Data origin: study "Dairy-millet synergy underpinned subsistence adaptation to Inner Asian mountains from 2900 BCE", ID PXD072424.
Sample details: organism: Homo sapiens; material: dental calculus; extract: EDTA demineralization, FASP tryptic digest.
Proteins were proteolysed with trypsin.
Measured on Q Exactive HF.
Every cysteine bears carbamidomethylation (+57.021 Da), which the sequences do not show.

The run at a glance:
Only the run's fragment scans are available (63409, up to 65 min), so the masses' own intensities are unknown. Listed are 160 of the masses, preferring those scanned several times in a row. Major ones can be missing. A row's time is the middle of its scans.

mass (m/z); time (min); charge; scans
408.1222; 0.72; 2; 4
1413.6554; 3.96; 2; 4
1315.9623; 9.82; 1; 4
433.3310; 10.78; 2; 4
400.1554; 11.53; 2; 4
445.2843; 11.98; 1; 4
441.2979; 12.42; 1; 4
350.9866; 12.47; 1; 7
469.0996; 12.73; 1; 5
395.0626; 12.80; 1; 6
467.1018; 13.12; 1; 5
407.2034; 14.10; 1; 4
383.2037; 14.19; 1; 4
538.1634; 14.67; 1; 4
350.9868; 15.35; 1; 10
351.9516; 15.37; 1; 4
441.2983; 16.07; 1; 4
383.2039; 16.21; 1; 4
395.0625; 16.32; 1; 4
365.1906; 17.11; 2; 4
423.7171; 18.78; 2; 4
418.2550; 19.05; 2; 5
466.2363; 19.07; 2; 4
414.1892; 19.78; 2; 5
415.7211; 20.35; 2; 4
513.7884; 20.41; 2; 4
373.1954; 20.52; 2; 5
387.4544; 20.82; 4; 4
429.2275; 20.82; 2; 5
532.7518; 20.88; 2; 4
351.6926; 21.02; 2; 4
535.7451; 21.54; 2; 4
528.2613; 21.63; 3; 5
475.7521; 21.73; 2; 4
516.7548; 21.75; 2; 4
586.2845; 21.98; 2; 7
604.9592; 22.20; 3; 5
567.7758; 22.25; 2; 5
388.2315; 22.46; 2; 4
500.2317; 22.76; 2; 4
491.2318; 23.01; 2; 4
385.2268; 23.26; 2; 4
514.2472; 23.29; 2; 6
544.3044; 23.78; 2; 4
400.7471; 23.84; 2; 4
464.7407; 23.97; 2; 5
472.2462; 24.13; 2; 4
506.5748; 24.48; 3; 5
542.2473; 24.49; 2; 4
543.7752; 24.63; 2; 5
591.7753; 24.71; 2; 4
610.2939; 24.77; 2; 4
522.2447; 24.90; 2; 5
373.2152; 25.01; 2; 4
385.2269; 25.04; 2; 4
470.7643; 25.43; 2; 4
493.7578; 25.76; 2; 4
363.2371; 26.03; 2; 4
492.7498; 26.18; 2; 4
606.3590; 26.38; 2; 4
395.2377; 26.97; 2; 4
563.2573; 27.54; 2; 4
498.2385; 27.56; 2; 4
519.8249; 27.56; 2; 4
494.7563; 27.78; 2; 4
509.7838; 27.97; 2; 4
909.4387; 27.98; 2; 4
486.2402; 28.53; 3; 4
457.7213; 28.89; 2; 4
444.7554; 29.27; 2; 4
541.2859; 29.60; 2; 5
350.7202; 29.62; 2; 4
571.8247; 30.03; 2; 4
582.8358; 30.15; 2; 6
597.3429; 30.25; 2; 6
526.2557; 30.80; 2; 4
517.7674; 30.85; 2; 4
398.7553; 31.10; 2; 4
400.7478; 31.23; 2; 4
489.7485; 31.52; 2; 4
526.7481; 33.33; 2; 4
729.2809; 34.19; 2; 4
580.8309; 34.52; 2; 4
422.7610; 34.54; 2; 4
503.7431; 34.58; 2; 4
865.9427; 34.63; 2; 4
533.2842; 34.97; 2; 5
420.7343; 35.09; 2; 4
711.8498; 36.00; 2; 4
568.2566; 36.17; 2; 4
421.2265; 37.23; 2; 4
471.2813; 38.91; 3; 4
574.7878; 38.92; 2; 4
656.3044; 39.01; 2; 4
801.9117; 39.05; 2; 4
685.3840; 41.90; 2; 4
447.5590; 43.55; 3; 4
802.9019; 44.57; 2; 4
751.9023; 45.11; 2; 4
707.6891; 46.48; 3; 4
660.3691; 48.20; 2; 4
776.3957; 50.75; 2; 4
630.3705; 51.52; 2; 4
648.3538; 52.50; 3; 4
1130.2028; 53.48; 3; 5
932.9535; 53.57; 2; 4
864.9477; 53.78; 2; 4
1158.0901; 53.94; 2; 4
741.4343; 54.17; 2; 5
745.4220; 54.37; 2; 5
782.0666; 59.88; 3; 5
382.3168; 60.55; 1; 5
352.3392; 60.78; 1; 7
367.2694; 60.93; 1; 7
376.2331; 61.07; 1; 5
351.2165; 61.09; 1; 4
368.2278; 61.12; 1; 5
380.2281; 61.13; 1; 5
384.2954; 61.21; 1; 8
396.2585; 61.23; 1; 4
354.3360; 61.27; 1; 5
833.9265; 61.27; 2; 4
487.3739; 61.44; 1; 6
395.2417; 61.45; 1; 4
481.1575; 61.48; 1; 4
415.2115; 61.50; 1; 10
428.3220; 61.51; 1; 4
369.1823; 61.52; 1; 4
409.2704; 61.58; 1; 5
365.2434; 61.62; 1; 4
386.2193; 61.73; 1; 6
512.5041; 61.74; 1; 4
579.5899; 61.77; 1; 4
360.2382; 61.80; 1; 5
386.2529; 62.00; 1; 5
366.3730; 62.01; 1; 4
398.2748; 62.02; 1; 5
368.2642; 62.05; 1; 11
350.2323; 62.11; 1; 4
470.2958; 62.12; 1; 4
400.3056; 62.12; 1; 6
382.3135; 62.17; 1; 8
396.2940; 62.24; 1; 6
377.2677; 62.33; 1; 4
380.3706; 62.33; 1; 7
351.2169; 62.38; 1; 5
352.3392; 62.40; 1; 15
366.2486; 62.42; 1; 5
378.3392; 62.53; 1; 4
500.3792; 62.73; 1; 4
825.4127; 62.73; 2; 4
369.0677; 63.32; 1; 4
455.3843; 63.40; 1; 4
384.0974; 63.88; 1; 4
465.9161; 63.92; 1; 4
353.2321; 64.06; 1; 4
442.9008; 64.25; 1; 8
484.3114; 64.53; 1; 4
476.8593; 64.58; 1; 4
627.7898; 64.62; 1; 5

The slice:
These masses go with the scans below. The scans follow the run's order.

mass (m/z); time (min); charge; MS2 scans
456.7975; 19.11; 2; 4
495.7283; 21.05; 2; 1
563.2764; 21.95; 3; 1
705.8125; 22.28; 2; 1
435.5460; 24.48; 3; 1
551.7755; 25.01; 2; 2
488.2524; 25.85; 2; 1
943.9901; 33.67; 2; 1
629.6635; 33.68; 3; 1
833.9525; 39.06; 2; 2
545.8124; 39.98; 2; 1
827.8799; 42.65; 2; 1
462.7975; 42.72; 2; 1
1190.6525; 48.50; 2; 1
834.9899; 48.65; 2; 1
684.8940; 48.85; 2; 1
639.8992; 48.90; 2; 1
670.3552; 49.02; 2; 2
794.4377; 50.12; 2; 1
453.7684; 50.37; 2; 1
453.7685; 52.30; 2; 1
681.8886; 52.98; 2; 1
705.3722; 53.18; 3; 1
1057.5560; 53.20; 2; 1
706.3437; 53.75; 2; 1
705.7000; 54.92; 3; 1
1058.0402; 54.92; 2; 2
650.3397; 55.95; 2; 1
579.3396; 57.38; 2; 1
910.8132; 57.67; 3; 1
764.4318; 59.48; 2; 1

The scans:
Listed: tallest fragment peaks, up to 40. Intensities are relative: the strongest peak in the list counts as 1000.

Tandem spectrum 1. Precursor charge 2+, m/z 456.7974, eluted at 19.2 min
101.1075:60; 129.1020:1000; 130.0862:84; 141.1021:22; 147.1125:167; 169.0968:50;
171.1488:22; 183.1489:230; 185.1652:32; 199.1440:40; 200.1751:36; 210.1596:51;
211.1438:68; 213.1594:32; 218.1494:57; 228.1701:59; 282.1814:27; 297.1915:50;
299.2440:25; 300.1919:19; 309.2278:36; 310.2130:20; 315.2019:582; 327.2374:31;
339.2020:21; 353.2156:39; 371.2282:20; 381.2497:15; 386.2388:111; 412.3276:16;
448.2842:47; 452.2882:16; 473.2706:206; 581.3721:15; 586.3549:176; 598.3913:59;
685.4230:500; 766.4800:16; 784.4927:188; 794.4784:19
Peak identities: 147.1125 (y1+ +K), 218.1494 (y2+ +A), 315.2019 (y3+ +P), 386.2388 (y4+ +A), 473.2706 (y5+ +S), 586.3549 (y6+ +I), 685.4230 (y7+ +V), 784.4927 (y8+ +V), 228.1701 (b2+ +KV), 327.2374 (b3+ +V), 598.3913 (b6+ +ISA), 766.4800 (b8+ +PA), 129.1020 (y1-H2O+), 130.0862 (y1-NH3+), 297.1915 (y3-H2O+), 210.1596 (b2-H2O+), 211.1438 (b2-NH3+), 309.2278 (b3-H2O+), 310.2130 (b3-NH3+), 101.1075 (a1+), 200.1751 (a2+), 299.2440 (a3+), 448.2842 (prec-NH3++), 141.1021 (AP-CO internal), 169.0968 (AP internal), 171.1488 (VV-CO internal), 185.1652 (VI-CO internal), 199.1440 (VV internal), 213.1594 (VI internal), 282.1814 (VIS-H2O internal), 300.1919 (VIS internal), 371.2282 (VISA internal)
Top hit: KVVISAPAK (prob. 0.99)

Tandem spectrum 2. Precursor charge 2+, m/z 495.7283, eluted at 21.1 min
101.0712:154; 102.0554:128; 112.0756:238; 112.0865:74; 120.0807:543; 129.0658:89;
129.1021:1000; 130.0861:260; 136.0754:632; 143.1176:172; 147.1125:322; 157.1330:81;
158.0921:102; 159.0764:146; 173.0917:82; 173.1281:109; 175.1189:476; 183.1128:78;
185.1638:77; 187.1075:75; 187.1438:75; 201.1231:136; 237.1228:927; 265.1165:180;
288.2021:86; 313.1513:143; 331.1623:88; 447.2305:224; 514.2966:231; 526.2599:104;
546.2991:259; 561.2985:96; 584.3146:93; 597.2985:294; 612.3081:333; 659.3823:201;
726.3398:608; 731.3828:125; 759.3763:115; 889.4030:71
Peak identities: 175.1189 (y1+ +R), 526.2599 (y4+ +YST), 597.2985 (y5+ +A), 726.3398 (y6+ +E), 889.4030 (y7+ +Y), 265.1165 (b2+ +TY), 158.0921 (y1-NH3+), 237.1228 (a2+), 102.0554 (immonium E), 112.0865 (immonium R-NH3), 136.0754 (immonium Y)
Top hit: TYEAYSTR (prob. 0.99)

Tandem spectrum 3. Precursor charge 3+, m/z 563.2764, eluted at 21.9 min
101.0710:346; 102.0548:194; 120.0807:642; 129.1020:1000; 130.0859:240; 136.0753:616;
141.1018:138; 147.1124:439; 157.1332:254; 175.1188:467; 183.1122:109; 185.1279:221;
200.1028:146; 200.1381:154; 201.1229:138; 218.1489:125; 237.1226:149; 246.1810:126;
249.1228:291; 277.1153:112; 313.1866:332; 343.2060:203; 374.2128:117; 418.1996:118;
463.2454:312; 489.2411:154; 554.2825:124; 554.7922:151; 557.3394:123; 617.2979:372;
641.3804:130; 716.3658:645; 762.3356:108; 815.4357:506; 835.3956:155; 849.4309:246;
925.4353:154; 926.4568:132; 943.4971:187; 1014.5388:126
Peak identities: 175.1188 (y1+ +R), 343.2060 (y3+ +PA), 557.3394 (y5+ +TI), 102.0548 (a1+)
Top hit: EGRN[Deamidated]PATGEAM[Oxidation]TIPAR (prob. 0.20) or TEKHSTM[Oxidation]PDSPVDVK at M+1 (prob. 0.20) or EGRNPATGEAM[Oxidation]TIPAR at M+1 (prob. 0.10)

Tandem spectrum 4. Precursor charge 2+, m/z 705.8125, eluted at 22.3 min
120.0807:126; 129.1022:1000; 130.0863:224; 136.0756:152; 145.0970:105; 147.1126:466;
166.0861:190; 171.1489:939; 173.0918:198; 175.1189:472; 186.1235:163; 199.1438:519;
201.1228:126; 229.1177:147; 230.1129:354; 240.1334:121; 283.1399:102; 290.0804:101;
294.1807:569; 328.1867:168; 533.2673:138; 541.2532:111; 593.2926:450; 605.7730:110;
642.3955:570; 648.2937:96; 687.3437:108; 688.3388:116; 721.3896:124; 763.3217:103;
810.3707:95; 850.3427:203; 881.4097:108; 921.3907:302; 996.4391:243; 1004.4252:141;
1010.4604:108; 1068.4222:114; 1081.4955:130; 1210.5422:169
Peak identities: 175.1189 (y1+ +R), 533.2673 (y5+), 850.3427 (y8+ +SDD), 921.3907 (y9+ +A), 1068.4222 (y10+ +M[Oxidation]), 173.0918 (b2+ +TA), 230.1129 (b3+ +G), 648.2937 (b7+), 763.3217 (b8+ +D), 1004.4252 (y10-CH4SO+), 145.0970 (a2+)
Top hit: TAGLM[Oxidation]ASDDATADR (prob. 0.99)

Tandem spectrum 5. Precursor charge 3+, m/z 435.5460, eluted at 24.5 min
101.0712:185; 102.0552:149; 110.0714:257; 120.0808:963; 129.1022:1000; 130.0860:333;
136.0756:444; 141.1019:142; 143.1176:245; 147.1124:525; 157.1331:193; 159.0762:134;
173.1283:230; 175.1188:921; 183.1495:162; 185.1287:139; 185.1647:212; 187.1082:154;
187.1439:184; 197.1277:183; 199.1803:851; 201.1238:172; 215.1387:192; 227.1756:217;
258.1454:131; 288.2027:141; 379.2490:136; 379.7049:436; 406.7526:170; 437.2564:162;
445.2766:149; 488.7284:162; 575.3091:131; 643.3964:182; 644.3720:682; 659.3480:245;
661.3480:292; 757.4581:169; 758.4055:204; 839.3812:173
Peak identities: 175.1188 (y1+ +R), 839.3812 (y7+), 488.7284 (y8++ +H), 159.0762 (b2+ +AS), 258.1454 (b3+ +V), 102.0552 (immonium E), 110.0714 (immonium H), 120.0808 (immonium F)
Top hit: ASVAHDSFSVER (prob. 0.90)

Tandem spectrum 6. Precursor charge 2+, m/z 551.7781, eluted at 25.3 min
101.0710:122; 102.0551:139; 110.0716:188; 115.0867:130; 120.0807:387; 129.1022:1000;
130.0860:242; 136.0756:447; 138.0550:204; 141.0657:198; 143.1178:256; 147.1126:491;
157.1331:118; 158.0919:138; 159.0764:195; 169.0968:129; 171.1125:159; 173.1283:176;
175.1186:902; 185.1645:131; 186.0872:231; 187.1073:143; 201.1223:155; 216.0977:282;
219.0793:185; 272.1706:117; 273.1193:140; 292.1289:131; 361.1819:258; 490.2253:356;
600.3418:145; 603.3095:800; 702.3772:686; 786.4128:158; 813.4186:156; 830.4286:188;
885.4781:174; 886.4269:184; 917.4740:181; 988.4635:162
Peak identities: 175.1186 (y1+ +R), 361.1819 (y3+ +AD), 490.2253 (y4+ +E), 603.3095 (y5+ +L), 702.3772 (y6+ +V), 830.4286 (y7+ +Q), 917.4740 (y8+ +S), 186.0872 (b3+ +GGA), 273.1193 (b4+ +S), 158.0919 (a3+), 216.0977 (GAS internal), 101.0710 (immonium Q), 102.0551 (immonium E)
Top hit: GGASQVLEADR (prob. 0.99)

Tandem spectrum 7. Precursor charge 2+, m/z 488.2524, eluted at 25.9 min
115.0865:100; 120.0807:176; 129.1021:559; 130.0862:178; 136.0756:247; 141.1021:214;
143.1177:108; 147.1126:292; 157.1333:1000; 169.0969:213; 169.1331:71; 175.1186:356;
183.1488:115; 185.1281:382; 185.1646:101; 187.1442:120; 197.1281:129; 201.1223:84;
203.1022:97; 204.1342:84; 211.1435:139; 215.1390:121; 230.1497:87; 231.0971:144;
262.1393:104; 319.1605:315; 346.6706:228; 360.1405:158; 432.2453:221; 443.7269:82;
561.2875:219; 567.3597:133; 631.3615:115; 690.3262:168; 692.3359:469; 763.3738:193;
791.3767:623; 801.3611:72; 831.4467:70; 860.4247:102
Peak identities: 147.1126 (y1+ +K), 262.1393 (y2+ +D), 319.1605 (y3+ +G), 432.2453 (y4+ +I), 561.2875 (y5+ +E), 690.3262 (y6+ +E), 791.3767 (y7+ +T), 185.1281 (b2+ +AL), 129.1021 (y1-H2O+), 130.0862 (y1-NH3+), 443.7269 (y8-H2O++), 157.1333 (a2+), 187.1442 (LT-CO internal), 197.1281 (LT-H2O internal), 203.1022 (TE-CO internal), 215.1390 (LT internal), 231.0971 (TE internal), 360.1405 (TEE internal)
Top hit: ALTEEIGDK (prob. 0.99)

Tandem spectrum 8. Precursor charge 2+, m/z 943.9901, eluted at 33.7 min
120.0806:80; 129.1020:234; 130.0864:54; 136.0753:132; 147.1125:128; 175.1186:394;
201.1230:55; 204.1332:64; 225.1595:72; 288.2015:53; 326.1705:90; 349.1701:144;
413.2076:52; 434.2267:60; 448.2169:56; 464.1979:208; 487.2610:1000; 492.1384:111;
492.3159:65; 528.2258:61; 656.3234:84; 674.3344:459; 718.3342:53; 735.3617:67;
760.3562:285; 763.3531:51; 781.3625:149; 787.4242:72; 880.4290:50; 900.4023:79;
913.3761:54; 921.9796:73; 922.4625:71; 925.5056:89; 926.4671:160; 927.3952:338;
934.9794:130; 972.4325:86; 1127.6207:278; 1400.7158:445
Peak identities: 175.1186 (y1+ +R), 487.2610 (y5+), 760.3562 (y8+ +GTD), 972.4325 (y10+ +PD), 448.2169 (b5+), 1127.6207 (b11+), 1400.7158 (b14+ +GTD), 413.2076 (y4-NH3+), 934.9794 (prec-H2O++), 120.0806 (immonium F)
Top hit: FGATAVLVRPDGTDGPSAR (prob. 0.90)

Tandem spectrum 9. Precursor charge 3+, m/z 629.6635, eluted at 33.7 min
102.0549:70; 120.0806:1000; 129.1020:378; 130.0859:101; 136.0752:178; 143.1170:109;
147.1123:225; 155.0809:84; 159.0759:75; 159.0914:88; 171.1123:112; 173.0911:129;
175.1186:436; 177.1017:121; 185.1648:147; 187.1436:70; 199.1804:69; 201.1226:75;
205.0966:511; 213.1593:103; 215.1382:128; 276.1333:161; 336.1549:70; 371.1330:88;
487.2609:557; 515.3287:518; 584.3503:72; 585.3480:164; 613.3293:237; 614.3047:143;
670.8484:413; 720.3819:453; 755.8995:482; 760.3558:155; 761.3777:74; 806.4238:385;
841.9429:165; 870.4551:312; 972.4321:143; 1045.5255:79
Same neutral mass as scan 8, in a different charge state and at about the same time. The peaks in common include scan 8's y1+, y5+, y8+ and y10+.
Peak identities: 175.1186 (y1+ +R), 487.2609 (y5+), 760.3558 (y8+ +GTD), 972.4321 (y10+ +PD), 614.3047 (y12++ +VR), 670.8484 (y13++ +L), 720.3819 (y14++ +V), 755.8995 (y15++ +A), 806.4238 (y16++ +T), 841.9429 (y17++ +A), 870.4551 (y18++ +G), 205.0966 (b2+ +FG), 276.1333 (b3+ +A), 177.1017 (a2+), 143.1170 (AV-CO internal), 155.0809 (GP internal), 159.0759 (GT internal), 171.1123 (AV internal), 173.0911 (AT internal), 185.1648 (VL-CO internal), 213.1593 (VL internal), 120.0806 (immonium F)
Top hit: FGATAVLVRPDGTDGPSAR (prob. 0.99)

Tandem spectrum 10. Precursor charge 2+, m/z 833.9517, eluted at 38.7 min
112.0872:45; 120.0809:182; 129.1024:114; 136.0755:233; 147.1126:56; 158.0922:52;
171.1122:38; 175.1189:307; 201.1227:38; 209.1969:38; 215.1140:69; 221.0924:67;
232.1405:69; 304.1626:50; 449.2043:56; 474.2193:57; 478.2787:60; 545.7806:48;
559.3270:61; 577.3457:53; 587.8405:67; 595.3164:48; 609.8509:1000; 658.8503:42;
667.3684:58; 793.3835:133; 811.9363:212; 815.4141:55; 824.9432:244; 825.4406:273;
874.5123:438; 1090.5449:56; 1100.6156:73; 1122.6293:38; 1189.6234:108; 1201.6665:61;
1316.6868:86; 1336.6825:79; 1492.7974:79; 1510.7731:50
Peak identities: 175.1189 (y1+ +R), 232.1405 (y2+ +G), 478.2787 (y4+ +FV), 577.3457 (y5+ +V), 874.5123 (y8+ +PTV), 559.3270 (y10++ +SR), 609.8509 (y11++ +T), 667.3684 (y12++ +D), 221.0924 (b2+ +YG), 449.2043 (b4+ +ID), 793.3835 (b7+ +TSR), 1090.5449 (b10+ +PTV), 545.7806 (b10++), 1189.6234 (b11+ +V), 595.3164 (b11++), 1336.6825 (b12+ +F), 158.0922 (y1-NH3+), 215.1140 (y2-NH3+), 1100.6156 (y10-NH3+), 1201.6665 (y11-NH3+), 1316.6868 (y12-NH3+), 658.8503 (y12-NH3++), 824.9432 (prec-H2O++), 825.4406 (prec-NH3++), 171.1122 (GI internal), 201.1227 (TV internal), 112.0872 (immonium R-NH3), 120.0809 (immonium F), 136.0755 (immonium Y)
Top hit: YGIDTSRPTVVFVGR (prob. 0.99)

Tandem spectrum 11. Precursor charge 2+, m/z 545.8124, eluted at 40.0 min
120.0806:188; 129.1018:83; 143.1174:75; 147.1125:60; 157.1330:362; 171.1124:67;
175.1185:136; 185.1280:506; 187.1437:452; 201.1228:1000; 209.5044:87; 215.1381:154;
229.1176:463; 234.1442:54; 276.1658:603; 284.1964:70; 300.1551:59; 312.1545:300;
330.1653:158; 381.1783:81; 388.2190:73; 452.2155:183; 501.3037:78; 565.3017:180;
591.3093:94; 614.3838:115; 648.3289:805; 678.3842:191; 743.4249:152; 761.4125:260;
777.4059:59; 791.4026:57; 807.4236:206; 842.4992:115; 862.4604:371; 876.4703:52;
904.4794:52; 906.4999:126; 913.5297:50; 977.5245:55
Peak identities: 147.1125 (y1+ +K), 234.1442 (y2+ +S), 381.1783 (y3+ +M[Oxidation]), 452.2155 (y4+ +A), 565.3017 (y5+ +L), 678.3842 (y6+ +L), 807.4236 (y7+ +E), 906.4999 (y8+ +V), 977.5245 (y9+ +A), 185.1280 (b2+ +IA), 284.1964 (b3+ +V), 129.1018 (y1-H2O+), 388.2190 (y4-CH4SO+), 501.3037 (y5-CH4SO+), 614.3838 (y6-CH4SO+), 743.4249 (y7-CH4SO+), 842.4992 (y8-CH4SO+), 913.5297 (y9-CH4SO+), 157.1330 (a2+), 300.1551 (AVE internal)
Top hit: IAVELLAM[Oxidation]SK (prob. 0.99)

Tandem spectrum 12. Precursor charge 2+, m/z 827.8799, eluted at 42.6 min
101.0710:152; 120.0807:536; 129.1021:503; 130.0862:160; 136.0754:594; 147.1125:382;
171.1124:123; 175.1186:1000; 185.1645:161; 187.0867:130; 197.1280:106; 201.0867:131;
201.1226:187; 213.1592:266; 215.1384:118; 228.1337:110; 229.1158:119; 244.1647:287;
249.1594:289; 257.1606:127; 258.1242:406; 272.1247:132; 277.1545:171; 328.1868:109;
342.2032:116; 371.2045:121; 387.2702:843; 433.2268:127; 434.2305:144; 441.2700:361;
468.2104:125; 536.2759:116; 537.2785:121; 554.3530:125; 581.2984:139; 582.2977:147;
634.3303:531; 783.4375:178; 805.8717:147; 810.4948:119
Peak identities: 175.1186 (y1+ +R), 537.2785 (y5+), 634.3303 (y6+ +P), 258.1242 (b2+ +AW), 371.2045 (b3+ +L), 136.0754 (immonium Y)
Top hit: AWLADEGYDPAYGAR (prob. 0.60)

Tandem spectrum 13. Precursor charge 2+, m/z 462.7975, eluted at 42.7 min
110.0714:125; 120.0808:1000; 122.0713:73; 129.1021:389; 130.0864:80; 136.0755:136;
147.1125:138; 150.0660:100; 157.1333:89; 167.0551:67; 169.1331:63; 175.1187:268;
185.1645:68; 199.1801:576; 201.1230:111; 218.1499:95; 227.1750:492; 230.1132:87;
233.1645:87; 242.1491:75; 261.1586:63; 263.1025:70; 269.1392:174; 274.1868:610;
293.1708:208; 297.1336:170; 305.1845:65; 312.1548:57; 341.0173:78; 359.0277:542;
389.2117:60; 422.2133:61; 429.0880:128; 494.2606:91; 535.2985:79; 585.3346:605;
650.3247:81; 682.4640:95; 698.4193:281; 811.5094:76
Peak identities: 175.1187 (y1+ +R), 274.1868 (y2+ +V), 389.2117 (y3+ +D), 585.3346 (y5+ +PV), 293.1708 (y5++), 698.4193 (y6+ +L), 811.5094 (y7+ +L), 227.1750 (b2+ +IL), 199.1801 (a2+), 312.1548 (PVD internal)
Top hit: ILLPVDVR (prob. 0.90)

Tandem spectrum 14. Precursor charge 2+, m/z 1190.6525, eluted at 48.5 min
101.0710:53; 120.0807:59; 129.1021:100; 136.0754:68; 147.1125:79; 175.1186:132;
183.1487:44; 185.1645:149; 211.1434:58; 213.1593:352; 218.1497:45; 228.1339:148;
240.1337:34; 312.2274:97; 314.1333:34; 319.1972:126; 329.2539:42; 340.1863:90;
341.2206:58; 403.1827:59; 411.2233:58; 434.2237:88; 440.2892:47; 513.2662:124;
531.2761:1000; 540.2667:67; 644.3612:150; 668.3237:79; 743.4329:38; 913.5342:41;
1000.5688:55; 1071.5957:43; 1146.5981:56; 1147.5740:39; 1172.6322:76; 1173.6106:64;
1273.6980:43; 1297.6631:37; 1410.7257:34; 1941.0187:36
Peak identities: 147.1125 (y1+ +K), 218.1497 (y2+ +A), 319.1972 (y3+ +T), 434.2237 (y4+ +D), 531.2761 (y5+ +P), 644.3612 (y6+ +I), 743.4329 (y7+ +V), 913.5342 (y9+ +GL), 1000.5688 (y10+ +S), 1071.5957 (y11+ +A), 1273.6980 (y13+ +TT), 1941.0187 (y19+), 213.1593 (b2+ +VL), 312.2274 (b3+ +V), 440.2892 (b4+ +Q), 129.1021 (y1-H2O+), 513.2662 (y5-H2O+), 185.1645 (a2+), 183.1487 (PL-CO internal), 211.1434 (PL internal), 228.1339 (VQ internal), 314.1333 (PDT internal), 340.1863 (PLE internal), 341.2206 (LVQ internal), 411.2233 (PLEA internal), 540.2667 (PLEAE internal), 668.3237 (PLEAEQ internal), 101.0710 (immonium Q)
Top hit: VLVQPLEAEQTTASGLVIPDTAK (prob. 0.99)

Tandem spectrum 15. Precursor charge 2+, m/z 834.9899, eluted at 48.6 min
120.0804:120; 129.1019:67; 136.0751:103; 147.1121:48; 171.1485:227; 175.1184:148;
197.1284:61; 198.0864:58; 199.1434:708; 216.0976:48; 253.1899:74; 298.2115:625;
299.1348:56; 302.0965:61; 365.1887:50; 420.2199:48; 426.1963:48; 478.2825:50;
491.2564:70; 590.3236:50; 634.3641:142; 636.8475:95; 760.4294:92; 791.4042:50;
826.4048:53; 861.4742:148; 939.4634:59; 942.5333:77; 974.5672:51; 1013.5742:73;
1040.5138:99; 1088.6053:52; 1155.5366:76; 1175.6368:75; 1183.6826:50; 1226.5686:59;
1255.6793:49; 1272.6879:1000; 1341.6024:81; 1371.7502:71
Peak identities: 175.1184 (y1+ +R), 420.2199 (y4+ +GST), 491.2564 (y5+ +A), 590.3236 (y6+ +V), 760.4294 (y8+ +GL), 861.4742 (y9+ +T), 974.5672 (y10+ +L), 1088.6053 (y11+ +N), 1175.6368 (y12+ +S), 1272.6879 (y13+ +P), 636.8475 (y13++), 1371.7502 (y14+ +V), 199.1434 (b2+ +VV), 298.2115 (b3+ +V), 171.1485 (a2+), 197.1284 (VP internal), 198.0864 (AGS-H2O internal), 216.0976 (AGS internal), 299.1348 (PSN internal)
Top hit: VVVVPSNLTGLVAGSTR (prob. 0.99)

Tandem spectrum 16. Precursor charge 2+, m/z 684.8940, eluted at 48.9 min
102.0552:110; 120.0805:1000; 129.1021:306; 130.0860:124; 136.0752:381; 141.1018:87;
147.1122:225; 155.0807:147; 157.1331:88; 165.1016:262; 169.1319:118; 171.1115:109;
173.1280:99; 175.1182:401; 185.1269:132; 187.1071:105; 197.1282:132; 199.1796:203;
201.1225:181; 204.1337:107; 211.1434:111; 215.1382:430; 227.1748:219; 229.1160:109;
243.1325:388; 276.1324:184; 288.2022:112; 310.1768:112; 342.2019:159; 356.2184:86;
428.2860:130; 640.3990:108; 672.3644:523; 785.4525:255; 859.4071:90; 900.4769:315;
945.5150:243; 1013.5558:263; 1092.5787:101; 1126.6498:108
Peak identities: 175.1182 (y1+ +R), 672.3644 (y6+), 785.4525 (y7+ +L), 900.4769 (y8+ +N[Deamidated]), 1013.5558 (y9+ +I), 1126.6498 (y10+ +I), 243.1325 (b2+ +EI), 356.2184 (b3+ +I), 102.0552 (a1+), 215.1382 (a2+), 342.2019 (IIN[Deamidated] internal)
Top hit: EIIIN[Deamidated]LPATVER (prob. 0.50) or ELILN[Deamidated]LPATVER (prob. 0.50)
The I/L forms fit the peaks equally well.

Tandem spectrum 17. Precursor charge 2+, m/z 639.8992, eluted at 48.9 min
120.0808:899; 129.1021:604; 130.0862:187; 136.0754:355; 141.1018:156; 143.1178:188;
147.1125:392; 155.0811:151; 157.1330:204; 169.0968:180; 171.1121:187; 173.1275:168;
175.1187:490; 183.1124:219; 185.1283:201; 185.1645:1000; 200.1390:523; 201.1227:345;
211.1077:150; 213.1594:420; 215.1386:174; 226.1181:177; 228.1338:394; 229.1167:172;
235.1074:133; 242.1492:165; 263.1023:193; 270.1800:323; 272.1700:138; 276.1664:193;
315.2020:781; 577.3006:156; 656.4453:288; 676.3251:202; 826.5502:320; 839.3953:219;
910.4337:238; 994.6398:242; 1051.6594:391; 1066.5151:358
Peak identities: 175.1187 (y1+ +R), 656.4453 (y6+), 826.5502 (y8+ +GL), 994.6398 (y10+ +PA), 1051.6594 (y11+ +G), 228.1338 (b2+ +NL), 211.1077 (b2-NH3+), 200.1390 (a2+), 226.1181 (GPA internal), 242.1492 (AGL internal), 270.1800 (AVV internal)
Top hit: NLGPAGLAVVIVR (prob. 0.90)

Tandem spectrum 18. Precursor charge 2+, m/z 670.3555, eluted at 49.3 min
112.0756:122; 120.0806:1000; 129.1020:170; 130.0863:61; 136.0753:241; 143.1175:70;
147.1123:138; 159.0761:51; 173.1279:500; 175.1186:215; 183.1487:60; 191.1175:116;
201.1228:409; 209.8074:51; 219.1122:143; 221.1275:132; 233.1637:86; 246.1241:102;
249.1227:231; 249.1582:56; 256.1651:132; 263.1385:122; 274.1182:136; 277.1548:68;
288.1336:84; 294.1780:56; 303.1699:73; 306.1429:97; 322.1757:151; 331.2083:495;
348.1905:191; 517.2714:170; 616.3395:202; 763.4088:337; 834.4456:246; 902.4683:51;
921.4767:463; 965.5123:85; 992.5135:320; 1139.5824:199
Peak identities: 175.1186 (y1+ +R), 331.2083 (y3+ +GV), 517.2714 (y5+ +AD), 616.3395 (y6+ +V), 763.4088 (y7+ +F), 834.4456 (y8+ +A), 921.4767 (y9+ +S), 992.5135 (y10+ +A), 1139.5824 (y11+ +F), 201.1228 (b2+ +SL), 348.1905 (b3+ +F), 173.1279 (a2+), 159.0761 (AS internal), 191.1175 (FA-CO internal), 219.1122 (FA internal), 288.1336 (FAS-H2O internal), 306.1429 (FAS internal), 120.0806 (immonium F)
Top hit: SLFASAFVADGVR (prob. 0.99)

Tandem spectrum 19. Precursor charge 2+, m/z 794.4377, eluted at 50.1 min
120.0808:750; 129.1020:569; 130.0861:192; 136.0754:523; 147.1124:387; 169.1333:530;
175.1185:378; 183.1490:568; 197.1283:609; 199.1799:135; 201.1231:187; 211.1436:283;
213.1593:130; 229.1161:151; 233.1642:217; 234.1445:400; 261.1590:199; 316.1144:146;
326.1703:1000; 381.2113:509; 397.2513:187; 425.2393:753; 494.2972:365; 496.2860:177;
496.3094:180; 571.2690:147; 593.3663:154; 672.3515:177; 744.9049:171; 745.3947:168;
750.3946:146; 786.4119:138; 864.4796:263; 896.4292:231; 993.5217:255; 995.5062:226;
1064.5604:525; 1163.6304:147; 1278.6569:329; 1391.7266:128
Peak identities: 147.1124 (y1+ +K), 234.1445 (y2+ +S), 381.2113 (y3+ +F), 494.2972 (y4+ +I), 593.3663 (y5+ +V), 864.4796 (y8+ +GDV), 993.5217 (y9+ +E), 1064.5604 (y10+ +A), 1163.6304 (y11+ +V), 1278.6569 (y12+ +D), 1391.7266 (y13+ +L), 744.9049 (y14++ +P), 197.1283 (b2+ +VP), 425.2393 (b4+ +LD), 896.4292 (b9+), 995.5062 (b10+ +V), 129.1020 (y1-H2O+), 130.0861 (y1-NH3+), 169.1333 (a2+), 183.1490 (PL-CO internal), 201.1231 (LD-CO internal), 211.1436 (PL internal), 213.1593 (VI internal), 229.1161 (LD internal), 233.1642 (IF-CO internal), 261.1590 (IF internal), 326.1703 (PLD internal), 120.0808 (immonium F)
Top hit: VPLDVAEGDVVIFSK (prob. 0.99)

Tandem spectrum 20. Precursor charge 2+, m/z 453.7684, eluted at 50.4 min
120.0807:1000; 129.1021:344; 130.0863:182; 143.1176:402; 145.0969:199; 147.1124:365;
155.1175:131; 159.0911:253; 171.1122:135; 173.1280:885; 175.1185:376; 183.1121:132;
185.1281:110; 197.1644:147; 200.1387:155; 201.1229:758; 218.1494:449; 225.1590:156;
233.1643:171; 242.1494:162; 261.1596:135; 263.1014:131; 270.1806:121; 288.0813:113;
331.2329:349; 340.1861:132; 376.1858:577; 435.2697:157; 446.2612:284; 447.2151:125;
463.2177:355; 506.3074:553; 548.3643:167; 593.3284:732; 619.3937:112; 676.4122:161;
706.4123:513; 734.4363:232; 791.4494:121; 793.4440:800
Peak identities: 147.1124 (y1+ +K), 218.1494 (y2+ +A), 331.2329 (y3+ +I), 446.2612 (y4+ +D), 593.3284 (y5+ +F), 706.4123 (y6+ +L), 793.4440 (y7+ +S), 201.1229 (b2+ +LS), 129.1021 (y1-H2O+), 130.0863 (y1-NH3+), 200.1387 (y2-H2O+), 183.1121 (b2-H2O+), 173.1280 (a2+), 185.1281 (IA internal), 233.1643 (LF-CO internal), 261.1596 (LF internal), 263.1014 (FD internal), 376.1858 (LFD internal), 463.2177 (SLFD internal), 120.0807 (immonium F)
Top hit: LSLFDIAK (prob. 0.99)

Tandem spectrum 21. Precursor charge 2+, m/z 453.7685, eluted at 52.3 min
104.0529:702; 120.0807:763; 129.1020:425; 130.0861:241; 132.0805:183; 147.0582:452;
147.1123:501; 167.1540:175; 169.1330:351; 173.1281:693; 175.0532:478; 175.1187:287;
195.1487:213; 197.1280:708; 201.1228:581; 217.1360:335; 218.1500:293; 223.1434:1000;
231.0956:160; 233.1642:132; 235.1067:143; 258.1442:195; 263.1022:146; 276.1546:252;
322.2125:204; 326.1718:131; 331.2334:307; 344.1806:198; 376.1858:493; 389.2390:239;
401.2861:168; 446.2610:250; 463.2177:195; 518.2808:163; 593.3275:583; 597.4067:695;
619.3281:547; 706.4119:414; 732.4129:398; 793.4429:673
The same precursor as scan 20, but 2 min later. Shared peaks include that scan's b2+, y1+, y2+, y3+, y4+, y5+, y6+ and y7+.
Peak identities: 147.1123 (y1+ +K), 218.1500 (y2+ +A), 331.2334 (y3+ +I), 446.2610 (y4+ +D), 593.3275 (y5+ +F), 706.4119 (y6+ +L), 793.4429 (y7+ +S), 201.1228 (b2+ +LS), 129.1020 (y1-H2O+), 130.0861 (y1-NH3+), 173.1281 (a2+), 376.1858 (LFD internal), 463.2177 (SLFD internal), 120.0807 (immonium F)
Top hit: LSLFDIAK (prob. 0.99)

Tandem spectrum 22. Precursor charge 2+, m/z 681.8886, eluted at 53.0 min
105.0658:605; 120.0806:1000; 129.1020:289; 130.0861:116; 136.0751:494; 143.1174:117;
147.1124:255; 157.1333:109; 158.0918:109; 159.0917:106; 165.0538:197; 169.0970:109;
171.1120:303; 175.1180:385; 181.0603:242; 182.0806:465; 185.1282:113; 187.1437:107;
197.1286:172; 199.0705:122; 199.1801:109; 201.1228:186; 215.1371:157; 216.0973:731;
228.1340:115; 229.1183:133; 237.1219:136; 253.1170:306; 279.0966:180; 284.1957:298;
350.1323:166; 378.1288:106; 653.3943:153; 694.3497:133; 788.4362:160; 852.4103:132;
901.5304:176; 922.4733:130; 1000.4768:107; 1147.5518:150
Peak identities: 182.0806 (y1+ +Y), 253.1170 (y2+ +A), 171.1120 (b2+ +VA), 284.1957 (b3+ +I), 653.3943 (b8+), 143.1174 (a2+), 228.1340 (GAV internal), 136.0751 (immonium Y)
Top hit: VAIIGAGAVGSTLAY (prob. 0.85)

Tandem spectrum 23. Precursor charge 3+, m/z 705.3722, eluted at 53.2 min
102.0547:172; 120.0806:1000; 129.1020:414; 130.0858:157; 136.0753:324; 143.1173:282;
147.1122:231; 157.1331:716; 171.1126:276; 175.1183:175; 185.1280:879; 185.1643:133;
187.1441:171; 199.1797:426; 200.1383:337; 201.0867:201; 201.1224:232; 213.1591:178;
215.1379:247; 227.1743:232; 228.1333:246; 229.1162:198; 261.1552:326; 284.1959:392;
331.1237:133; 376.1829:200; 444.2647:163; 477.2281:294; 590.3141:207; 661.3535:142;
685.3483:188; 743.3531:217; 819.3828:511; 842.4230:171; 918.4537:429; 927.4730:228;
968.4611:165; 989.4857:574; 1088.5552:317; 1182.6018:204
Peak identities: 147.1122 (y1+ +K), 261.1552 (y2+ +N), 376.1829 (y3+ +D), 477.2281 (y4+ +T), 590.3141 (y5+ +L), 819.3828 (y7+ +ND), 918.4537 (y8+ +V), 989.4857 (y9+ +A), 1088.5552 (y10+ +V), 185.1280 (b2+ +AL), 284.1959 (b3+ +V), 685.3483 (b8+), 927.4730 (b10+ +LE), 129.1020 (y1-H2O+), 130.0858 (y1-NH3+), 157.1331 (a2+), 143.1173 (VA-CO internal), 171.1126 (VA internal), 185.1643 (LV-CO internal), 187.1441 (LT-CO internal), 201.1224 (DL-CO internal), 213.1591 (LV internal), 215.1379 (LT internal), 229.1162 (DL internal), 331.1237 (TDN internal), 102.0547 (immonium E)
Top hit: ALVASGADLEVVAVNDLTDNK (prob. 0.99)

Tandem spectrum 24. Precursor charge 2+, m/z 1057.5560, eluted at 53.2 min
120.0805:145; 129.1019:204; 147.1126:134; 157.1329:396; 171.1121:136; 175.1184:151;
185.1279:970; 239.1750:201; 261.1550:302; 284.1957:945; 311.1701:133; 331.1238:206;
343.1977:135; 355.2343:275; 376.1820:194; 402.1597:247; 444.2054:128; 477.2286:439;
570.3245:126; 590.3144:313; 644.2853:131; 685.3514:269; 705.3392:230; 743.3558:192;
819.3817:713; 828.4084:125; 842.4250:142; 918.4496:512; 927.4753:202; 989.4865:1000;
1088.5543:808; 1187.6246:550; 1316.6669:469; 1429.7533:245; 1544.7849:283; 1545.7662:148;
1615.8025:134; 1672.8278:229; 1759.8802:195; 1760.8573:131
Same neutral mass as scan 23, at another charge and at about the same time. Shared peaks include scan 23's y2+, y3+, y4+, y5+, y7+, y8+, y9+ and y10+.
Peak identities: 147.1126 (y1+ +K), 261.1550 (y2+ +N), 376.1820 (y3+ +D), 477.2286 (y4+ +T), 590.3144 (y5+ +L), 705.3392 (y6+ +D), 819.3817 (y7+ +N), 918.4496 (y8+ +V), 989.4865 (y9+ +A), 1088.5543 (y10+ +V), 1187.6246 (y11+ +V), 1316.6669 (y12+ +E), 1429.7533 (y13+ +L), 1544.7849 (y14+ +D), 1615.8025 (y15+ +A), 1672.8278 (y16+ +G), 1759.8802 (y17+ +S), 185.1279 (b2+ +AL), 284.1957 (b3+ +V), 355.2343 (b4+ +A), 570.3245 (b7+ +SGA), 685.3514 (b8+ +D), 927.4753 (b10+ +LE), 129.1019 (y1-H2O+), 828.4084 (y16-NH3++), 157.1329 (a2+), 171.1121 (VA internal), 331.1238 (TDN internal), 444.2054 (NDLT internal)
Top hit: ALVASGADLEVVAVNDLTDNK (prob. 0.99)

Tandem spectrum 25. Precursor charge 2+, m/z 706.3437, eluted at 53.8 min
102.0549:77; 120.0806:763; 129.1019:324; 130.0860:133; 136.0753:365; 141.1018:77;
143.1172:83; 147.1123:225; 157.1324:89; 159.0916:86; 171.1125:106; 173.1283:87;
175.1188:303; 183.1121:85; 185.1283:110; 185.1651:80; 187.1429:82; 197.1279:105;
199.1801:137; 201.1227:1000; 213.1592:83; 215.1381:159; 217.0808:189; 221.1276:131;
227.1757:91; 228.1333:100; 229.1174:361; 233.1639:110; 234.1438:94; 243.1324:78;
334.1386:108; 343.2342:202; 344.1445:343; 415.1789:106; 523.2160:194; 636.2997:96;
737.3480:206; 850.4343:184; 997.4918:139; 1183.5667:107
Peak identities: 147.1123 (y1+ +K), 234.1438 (y2+ +S), 523.2160 (y4+ +CE), 636.2997 (y5+ +L), 737.3480 (y6+ +T), 850.4343 (y7+ +L), 997.4918 (y8+ +F), 1183.5667 (y10+ +DA), 229.1174 (b2+ +DI), 344.1445 (b3+ +D), 415.1789 (b4+ +A), 129.1019 (y1-H2O+), 130.0860 (y1-NH3+), 201.1227 (a2+), 187.1429 (LT-CO internal), 197.1279 (LT-H2O internal), 215.1381 (LT internal), 217.0808 (ES internal), 334.1386 (DAF internal), 102.0549 (immonium E), 120.0806 (immonium F)
Top hit: DIDAFLTLCESK (prob. 0.99)

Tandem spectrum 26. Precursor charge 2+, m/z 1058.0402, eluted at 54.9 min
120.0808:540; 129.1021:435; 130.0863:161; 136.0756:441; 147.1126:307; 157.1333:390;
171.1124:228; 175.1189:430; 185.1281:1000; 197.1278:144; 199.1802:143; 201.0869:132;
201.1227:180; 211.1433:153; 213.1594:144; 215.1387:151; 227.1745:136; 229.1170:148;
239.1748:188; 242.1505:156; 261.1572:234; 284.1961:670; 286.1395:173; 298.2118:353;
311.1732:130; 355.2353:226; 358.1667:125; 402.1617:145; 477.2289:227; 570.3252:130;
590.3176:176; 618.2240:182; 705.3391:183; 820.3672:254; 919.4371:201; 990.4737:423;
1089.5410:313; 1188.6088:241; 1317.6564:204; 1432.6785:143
Compared with scan 24, this peptide measures about 0.97 Da heavier. The peaks in common include scan 24's b3+, b4+, b7+, y1+, y2+, y4+, y5+ and y6+. Moved by the same mass: scan 24's y7+ to 820.3672, y8+ to 919.4371, y9+ to 990.4737, y10+ to 1089.5410, y11+ to 1188.6088.
Peak identities: 147.1126 (y1+ +K), 261.1572 (y2+ +N), 477.2289 (y4+ +TD), 590.3176 (y5+ +L), 705.3391 (y6+ +D), 820.3672 (y7+ +N[Deamidated]), 919.4371 (y8+ +V), 990.4737 (y9+ +A), 1089.5410 (y10+ +V), 1188.6088 (y11+ +V), 1317.6564 (y12+ +E), 185.1281 (b2+ +AL), 284.1961 (b3+ +V), 355.2353 (b4+ +A), 570.3252 (b7+ +SGA), 129.1021 (y1-H2O+), 130.0863 (y1-NH3+), 358.1667 (y3-H2O+), 157.1333 (a2+), 171.1124 (VA internal), 197.1278 (LT-H2O internal), 201.1227 (DL-CO internal), 213.1594 (LV internal), 215.1387 (LT internal), 229.1170 (DL internal), 286.1395 (AVN[Deamidated] internal)
Top hit: ALVASGADLEVVAVN[Deamidated]DLTDNK (prob. 0.98)

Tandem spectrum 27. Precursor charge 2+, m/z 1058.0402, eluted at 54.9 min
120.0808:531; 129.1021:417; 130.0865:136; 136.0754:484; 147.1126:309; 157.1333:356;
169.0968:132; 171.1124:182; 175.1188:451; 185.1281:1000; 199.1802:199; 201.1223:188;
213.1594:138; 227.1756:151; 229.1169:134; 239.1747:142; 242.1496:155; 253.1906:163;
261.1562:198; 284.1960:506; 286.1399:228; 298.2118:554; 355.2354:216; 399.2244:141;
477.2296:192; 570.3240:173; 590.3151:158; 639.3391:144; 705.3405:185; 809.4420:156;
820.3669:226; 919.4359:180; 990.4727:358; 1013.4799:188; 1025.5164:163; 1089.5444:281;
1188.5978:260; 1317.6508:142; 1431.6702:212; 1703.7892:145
The same precursor as scan 26 and at about the same time. Shared peaks include that scan's y4+, y5+, y6+, y7+, y8+, y9+, y10+ and y12+.
Peak identities: 147.1126 (y1+ +K), 261.1562 (y2+ +N), 477.2296 (y4+ +TD), 590.3151 (y5+ +L), 705.3405 (y6+ +D), 820.3669 (y7+ +N[Deamidated]), 919.4359 (y8+ +V), 990.4727 (y9+ +A), 1089.5444 (y10+ +V), 1317.6508 (y12+ +EV), 185.1281 (b2+ +AL), 284.1960 (b3+ +V), 355.2354 (b4+ +A), 570.3240 (b7+ +SGA), 129.1021 (y1-H2O+), 130.0865 (y1-NH3+), 157.1333 (a2+), 171.1124 (VA internal), 201.1223 (DL-CO internal), 213.1594 (LV internal), 229.1169 (DL internal), 286.1399 (AVN[Deamidated] internal), 399.2244 (EVVA internal)
Top hit: ALVASGADLEVVAVN[Deamidated]DLTDNK (prob. 0.99)

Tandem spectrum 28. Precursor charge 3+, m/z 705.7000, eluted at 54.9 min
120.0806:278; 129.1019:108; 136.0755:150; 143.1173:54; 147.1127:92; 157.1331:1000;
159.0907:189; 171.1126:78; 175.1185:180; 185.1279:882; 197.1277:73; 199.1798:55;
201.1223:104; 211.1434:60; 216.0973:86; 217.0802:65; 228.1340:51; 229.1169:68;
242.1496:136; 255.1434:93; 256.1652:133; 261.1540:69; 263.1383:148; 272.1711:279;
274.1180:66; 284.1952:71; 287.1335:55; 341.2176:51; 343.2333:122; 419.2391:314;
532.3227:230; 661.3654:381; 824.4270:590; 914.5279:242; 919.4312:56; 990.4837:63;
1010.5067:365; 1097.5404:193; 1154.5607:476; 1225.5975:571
Same neutral mass as scan 26, in a different charge state and at about the same time. Shared peaks include scan 26's b2+, b3+, y1+, y2+ and y8+.
Peak identities: 147.1127 (y1+ +K), 261.1540 (y2+ +N), 919.4312 (y8+), 185.1279 (b2+ +AL), 284.1952 (b3+ +V), 129.1019 (y1-H2O+), 157.1331 (a2+), 216.0973 (ASG internal), 287.1335 (ASGA internal)
Top hit: ALVASGADLEVVAVN[Deamidated]DLTDNK (prob. 0.60) or ALVASGADLEVVAVNDLTDN[Deamidated]K (prob. 0.05)
The peaks do not settle the modification site.

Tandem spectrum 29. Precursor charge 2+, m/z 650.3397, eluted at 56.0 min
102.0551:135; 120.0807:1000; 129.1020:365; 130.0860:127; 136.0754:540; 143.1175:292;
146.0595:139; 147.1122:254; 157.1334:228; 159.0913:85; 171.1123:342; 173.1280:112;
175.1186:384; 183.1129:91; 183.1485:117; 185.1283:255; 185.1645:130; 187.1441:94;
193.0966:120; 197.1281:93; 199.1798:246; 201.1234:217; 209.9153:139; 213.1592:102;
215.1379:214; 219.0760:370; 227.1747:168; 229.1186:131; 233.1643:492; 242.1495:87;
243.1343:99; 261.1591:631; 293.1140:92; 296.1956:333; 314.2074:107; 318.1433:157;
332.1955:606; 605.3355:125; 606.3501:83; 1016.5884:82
Peak identities: none made
Top hit: no peptide assigned

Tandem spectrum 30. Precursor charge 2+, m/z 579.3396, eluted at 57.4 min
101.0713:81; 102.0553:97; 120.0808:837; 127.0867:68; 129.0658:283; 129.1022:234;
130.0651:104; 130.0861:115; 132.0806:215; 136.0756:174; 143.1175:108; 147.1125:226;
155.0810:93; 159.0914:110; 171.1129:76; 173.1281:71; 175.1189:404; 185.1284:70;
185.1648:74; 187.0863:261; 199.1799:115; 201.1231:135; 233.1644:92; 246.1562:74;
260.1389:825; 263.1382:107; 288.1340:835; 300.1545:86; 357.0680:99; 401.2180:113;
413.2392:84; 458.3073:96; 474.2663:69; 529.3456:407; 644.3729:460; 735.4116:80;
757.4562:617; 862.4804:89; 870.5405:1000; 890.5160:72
Peak identities: 175.1189 (y1+ +R), 246.1562 (y2+ +A), 458.3073 (y4+ +LV), 529.3456 (y5+ +A), 644.3729 (y6+ +D), 757.4562 (y7+ +L), 870.5405 (y8+ +L), 288.1340 (b2+ +TW), 401.2180 (b3+ +L), 260.1389 (a2+), 143.1175 (VA-CO internal), 171.1129 (VA internal), 185.1284 (AL internal), 300.1545 (LDA internal), 413.2392 (LLDA internal), 159.0914 (immonium W)
Top hit: TWLLDALVAR (prob. 0.99)

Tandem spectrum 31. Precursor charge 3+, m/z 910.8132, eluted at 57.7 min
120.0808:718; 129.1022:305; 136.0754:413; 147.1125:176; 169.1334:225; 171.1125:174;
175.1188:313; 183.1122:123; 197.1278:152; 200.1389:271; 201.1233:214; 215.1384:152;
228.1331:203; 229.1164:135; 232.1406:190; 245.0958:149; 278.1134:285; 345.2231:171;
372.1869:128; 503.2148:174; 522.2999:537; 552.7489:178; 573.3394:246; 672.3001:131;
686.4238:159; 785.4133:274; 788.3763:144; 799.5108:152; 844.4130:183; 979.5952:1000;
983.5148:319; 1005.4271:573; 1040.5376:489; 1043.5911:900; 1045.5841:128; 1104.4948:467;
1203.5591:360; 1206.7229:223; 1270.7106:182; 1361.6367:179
Peak identities: 175.1188 (y1+ +R), 232.1406 (y2+ +G), 345.2231 (y3+ +L), 573.3394 (y5+ +EV), 686.4238 (y6+ +I), 799.5108 (y7+ +L), 1043.5911 (y9+ +PM[Oxidation]), 522.2999 (y9++), 1270.7106 (y11+ +NL), 1005.4271 (b9+), 503.2148 (b9++), 1104.4948 (b10+ +V), 552.7489 (b10++), 1203.5591 (b11+ +V), 1361.6367 (b13+ +TG), 844.4130 (b16++ +VNL), 979.5952 (y9-CH4SO+), 1206.7229 (y11-CH4SO+), 171.1125 (LG internal), 183.1122 (VT-H2O internal), 200.1389 (NL-CO internal), 201.1233 (VT internal), 228.1331 (NL internal), 229.1164 (EV internal), 245.0958 (PM[Oxidation] internal), 372.1869 (TGVN internal), 120.0808 (immonium F)
Top hit: FAAEREDADVVTGVNLPM[Oxidation]LIEVLGR (prob. 0.99)

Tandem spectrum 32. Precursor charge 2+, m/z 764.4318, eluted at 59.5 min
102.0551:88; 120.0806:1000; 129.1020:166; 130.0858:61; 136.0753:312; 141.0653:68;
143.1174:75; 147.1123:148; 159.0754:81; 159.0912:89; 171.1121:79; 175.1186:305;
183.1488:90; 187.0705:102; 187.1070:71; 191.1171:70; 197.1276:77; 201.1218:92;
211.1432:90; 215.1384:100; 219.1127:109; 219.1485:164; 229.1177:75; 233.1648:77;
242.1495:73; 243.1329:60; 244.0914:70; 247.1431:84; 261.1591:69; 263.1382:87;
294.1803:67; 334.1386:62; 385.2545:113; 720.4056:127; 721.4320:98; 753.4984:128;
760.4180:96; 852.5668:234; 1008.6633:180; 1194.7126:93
Peak identities: 175.1186 (y1+ +R), 385.2545 (y3+ +PI), 753.4984 (y7+), 852.5668 (y8+ +V), 1008.6633 (y10+ +GV), 1194.7126 (y12+ +GE), 187.0705 (b2+ +DA), 334.1386 (b3+ +F), 159.0754 (a2+), 143.1174 (VA-CO internal), 171.1121 (VA internal), 183.1488 (LP-CO internal), 191.1171 (AF-CO internal), 211.1432 (LP internal), 219.1127 (AF internal), 242.1495 (VAA internal), 244.0914 (GEG internal), 102.0551 (immonium E), 120.0806 (immonium F)
Top hit: DAFGEGVVAALLPIR (prob. 0.99)

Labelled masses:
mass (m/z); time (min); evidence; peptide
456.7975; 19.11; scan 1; KVVISAPAK
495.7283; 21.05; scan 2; TYEAYSTR
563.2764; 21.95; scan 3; EGRN[Deamidated]PATGEAM[Oxidation]TIPAR (only a guess)
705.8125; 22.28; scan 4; TAGLM[Oxidation]ASDDATADR
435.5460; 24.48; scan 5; ASVAHDSFSVER
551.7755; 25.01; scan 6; GGASQVLEADR
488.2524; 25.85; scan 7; ALTEEIGDK
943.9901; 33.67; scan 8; FGATAVLVRPDGTDGPSAR
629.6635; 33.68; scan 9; FGATAVLVRPDGTDGPSAR
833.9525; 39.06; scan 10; YGIDTSRPTVVFVGR
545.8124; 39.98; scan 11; IAVELLAM[Oxidation]SK
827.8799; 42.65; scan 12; AWLADEGYDPAYGAR (uncertain)
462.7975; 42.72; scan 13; ILLPVDVR
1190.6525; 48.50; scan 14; VLVQPLEAEQTTASGLVIPDTAK
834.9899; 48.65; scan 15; VVVVPSNLTGLVAGSTR
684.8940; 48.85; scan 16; EIIIN[Deamidated]LPATVER (I or L uncertain)
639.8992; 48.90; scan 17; NLGPAGLAVVIVR
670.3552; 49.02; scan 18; SLFASAFVADGVR
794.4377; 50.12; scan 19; VPLDVAEGDVVIFSK
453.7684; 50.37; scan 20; LSLFDIAK
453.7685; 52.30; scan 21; LSLFDIAK
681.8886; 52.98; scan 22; VAIIGAGAVGSTLAY
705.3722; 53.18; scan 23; ALVASGADLEVVAVNDLTDNK
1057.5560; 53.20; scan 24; ALVASGADLEVVAVNDLTDNK
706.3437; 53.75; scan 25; DIDAFLTLCESK
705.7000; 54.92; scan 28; ALVASGADLEVVAVN[Deamidated]DLTDNK (uncertain)
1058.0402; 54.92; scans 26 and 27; ALVASGADLEVVAVN[Deamidated]DLTDNK
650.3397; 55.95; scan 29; unknown
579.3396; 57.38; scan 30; TWLLDALVAR
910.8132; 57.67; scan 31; FAAEREDADVVTGVNLPM[Oxidation]LIEVLGR
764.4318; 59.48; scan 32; DAFGEGVVAALLPIR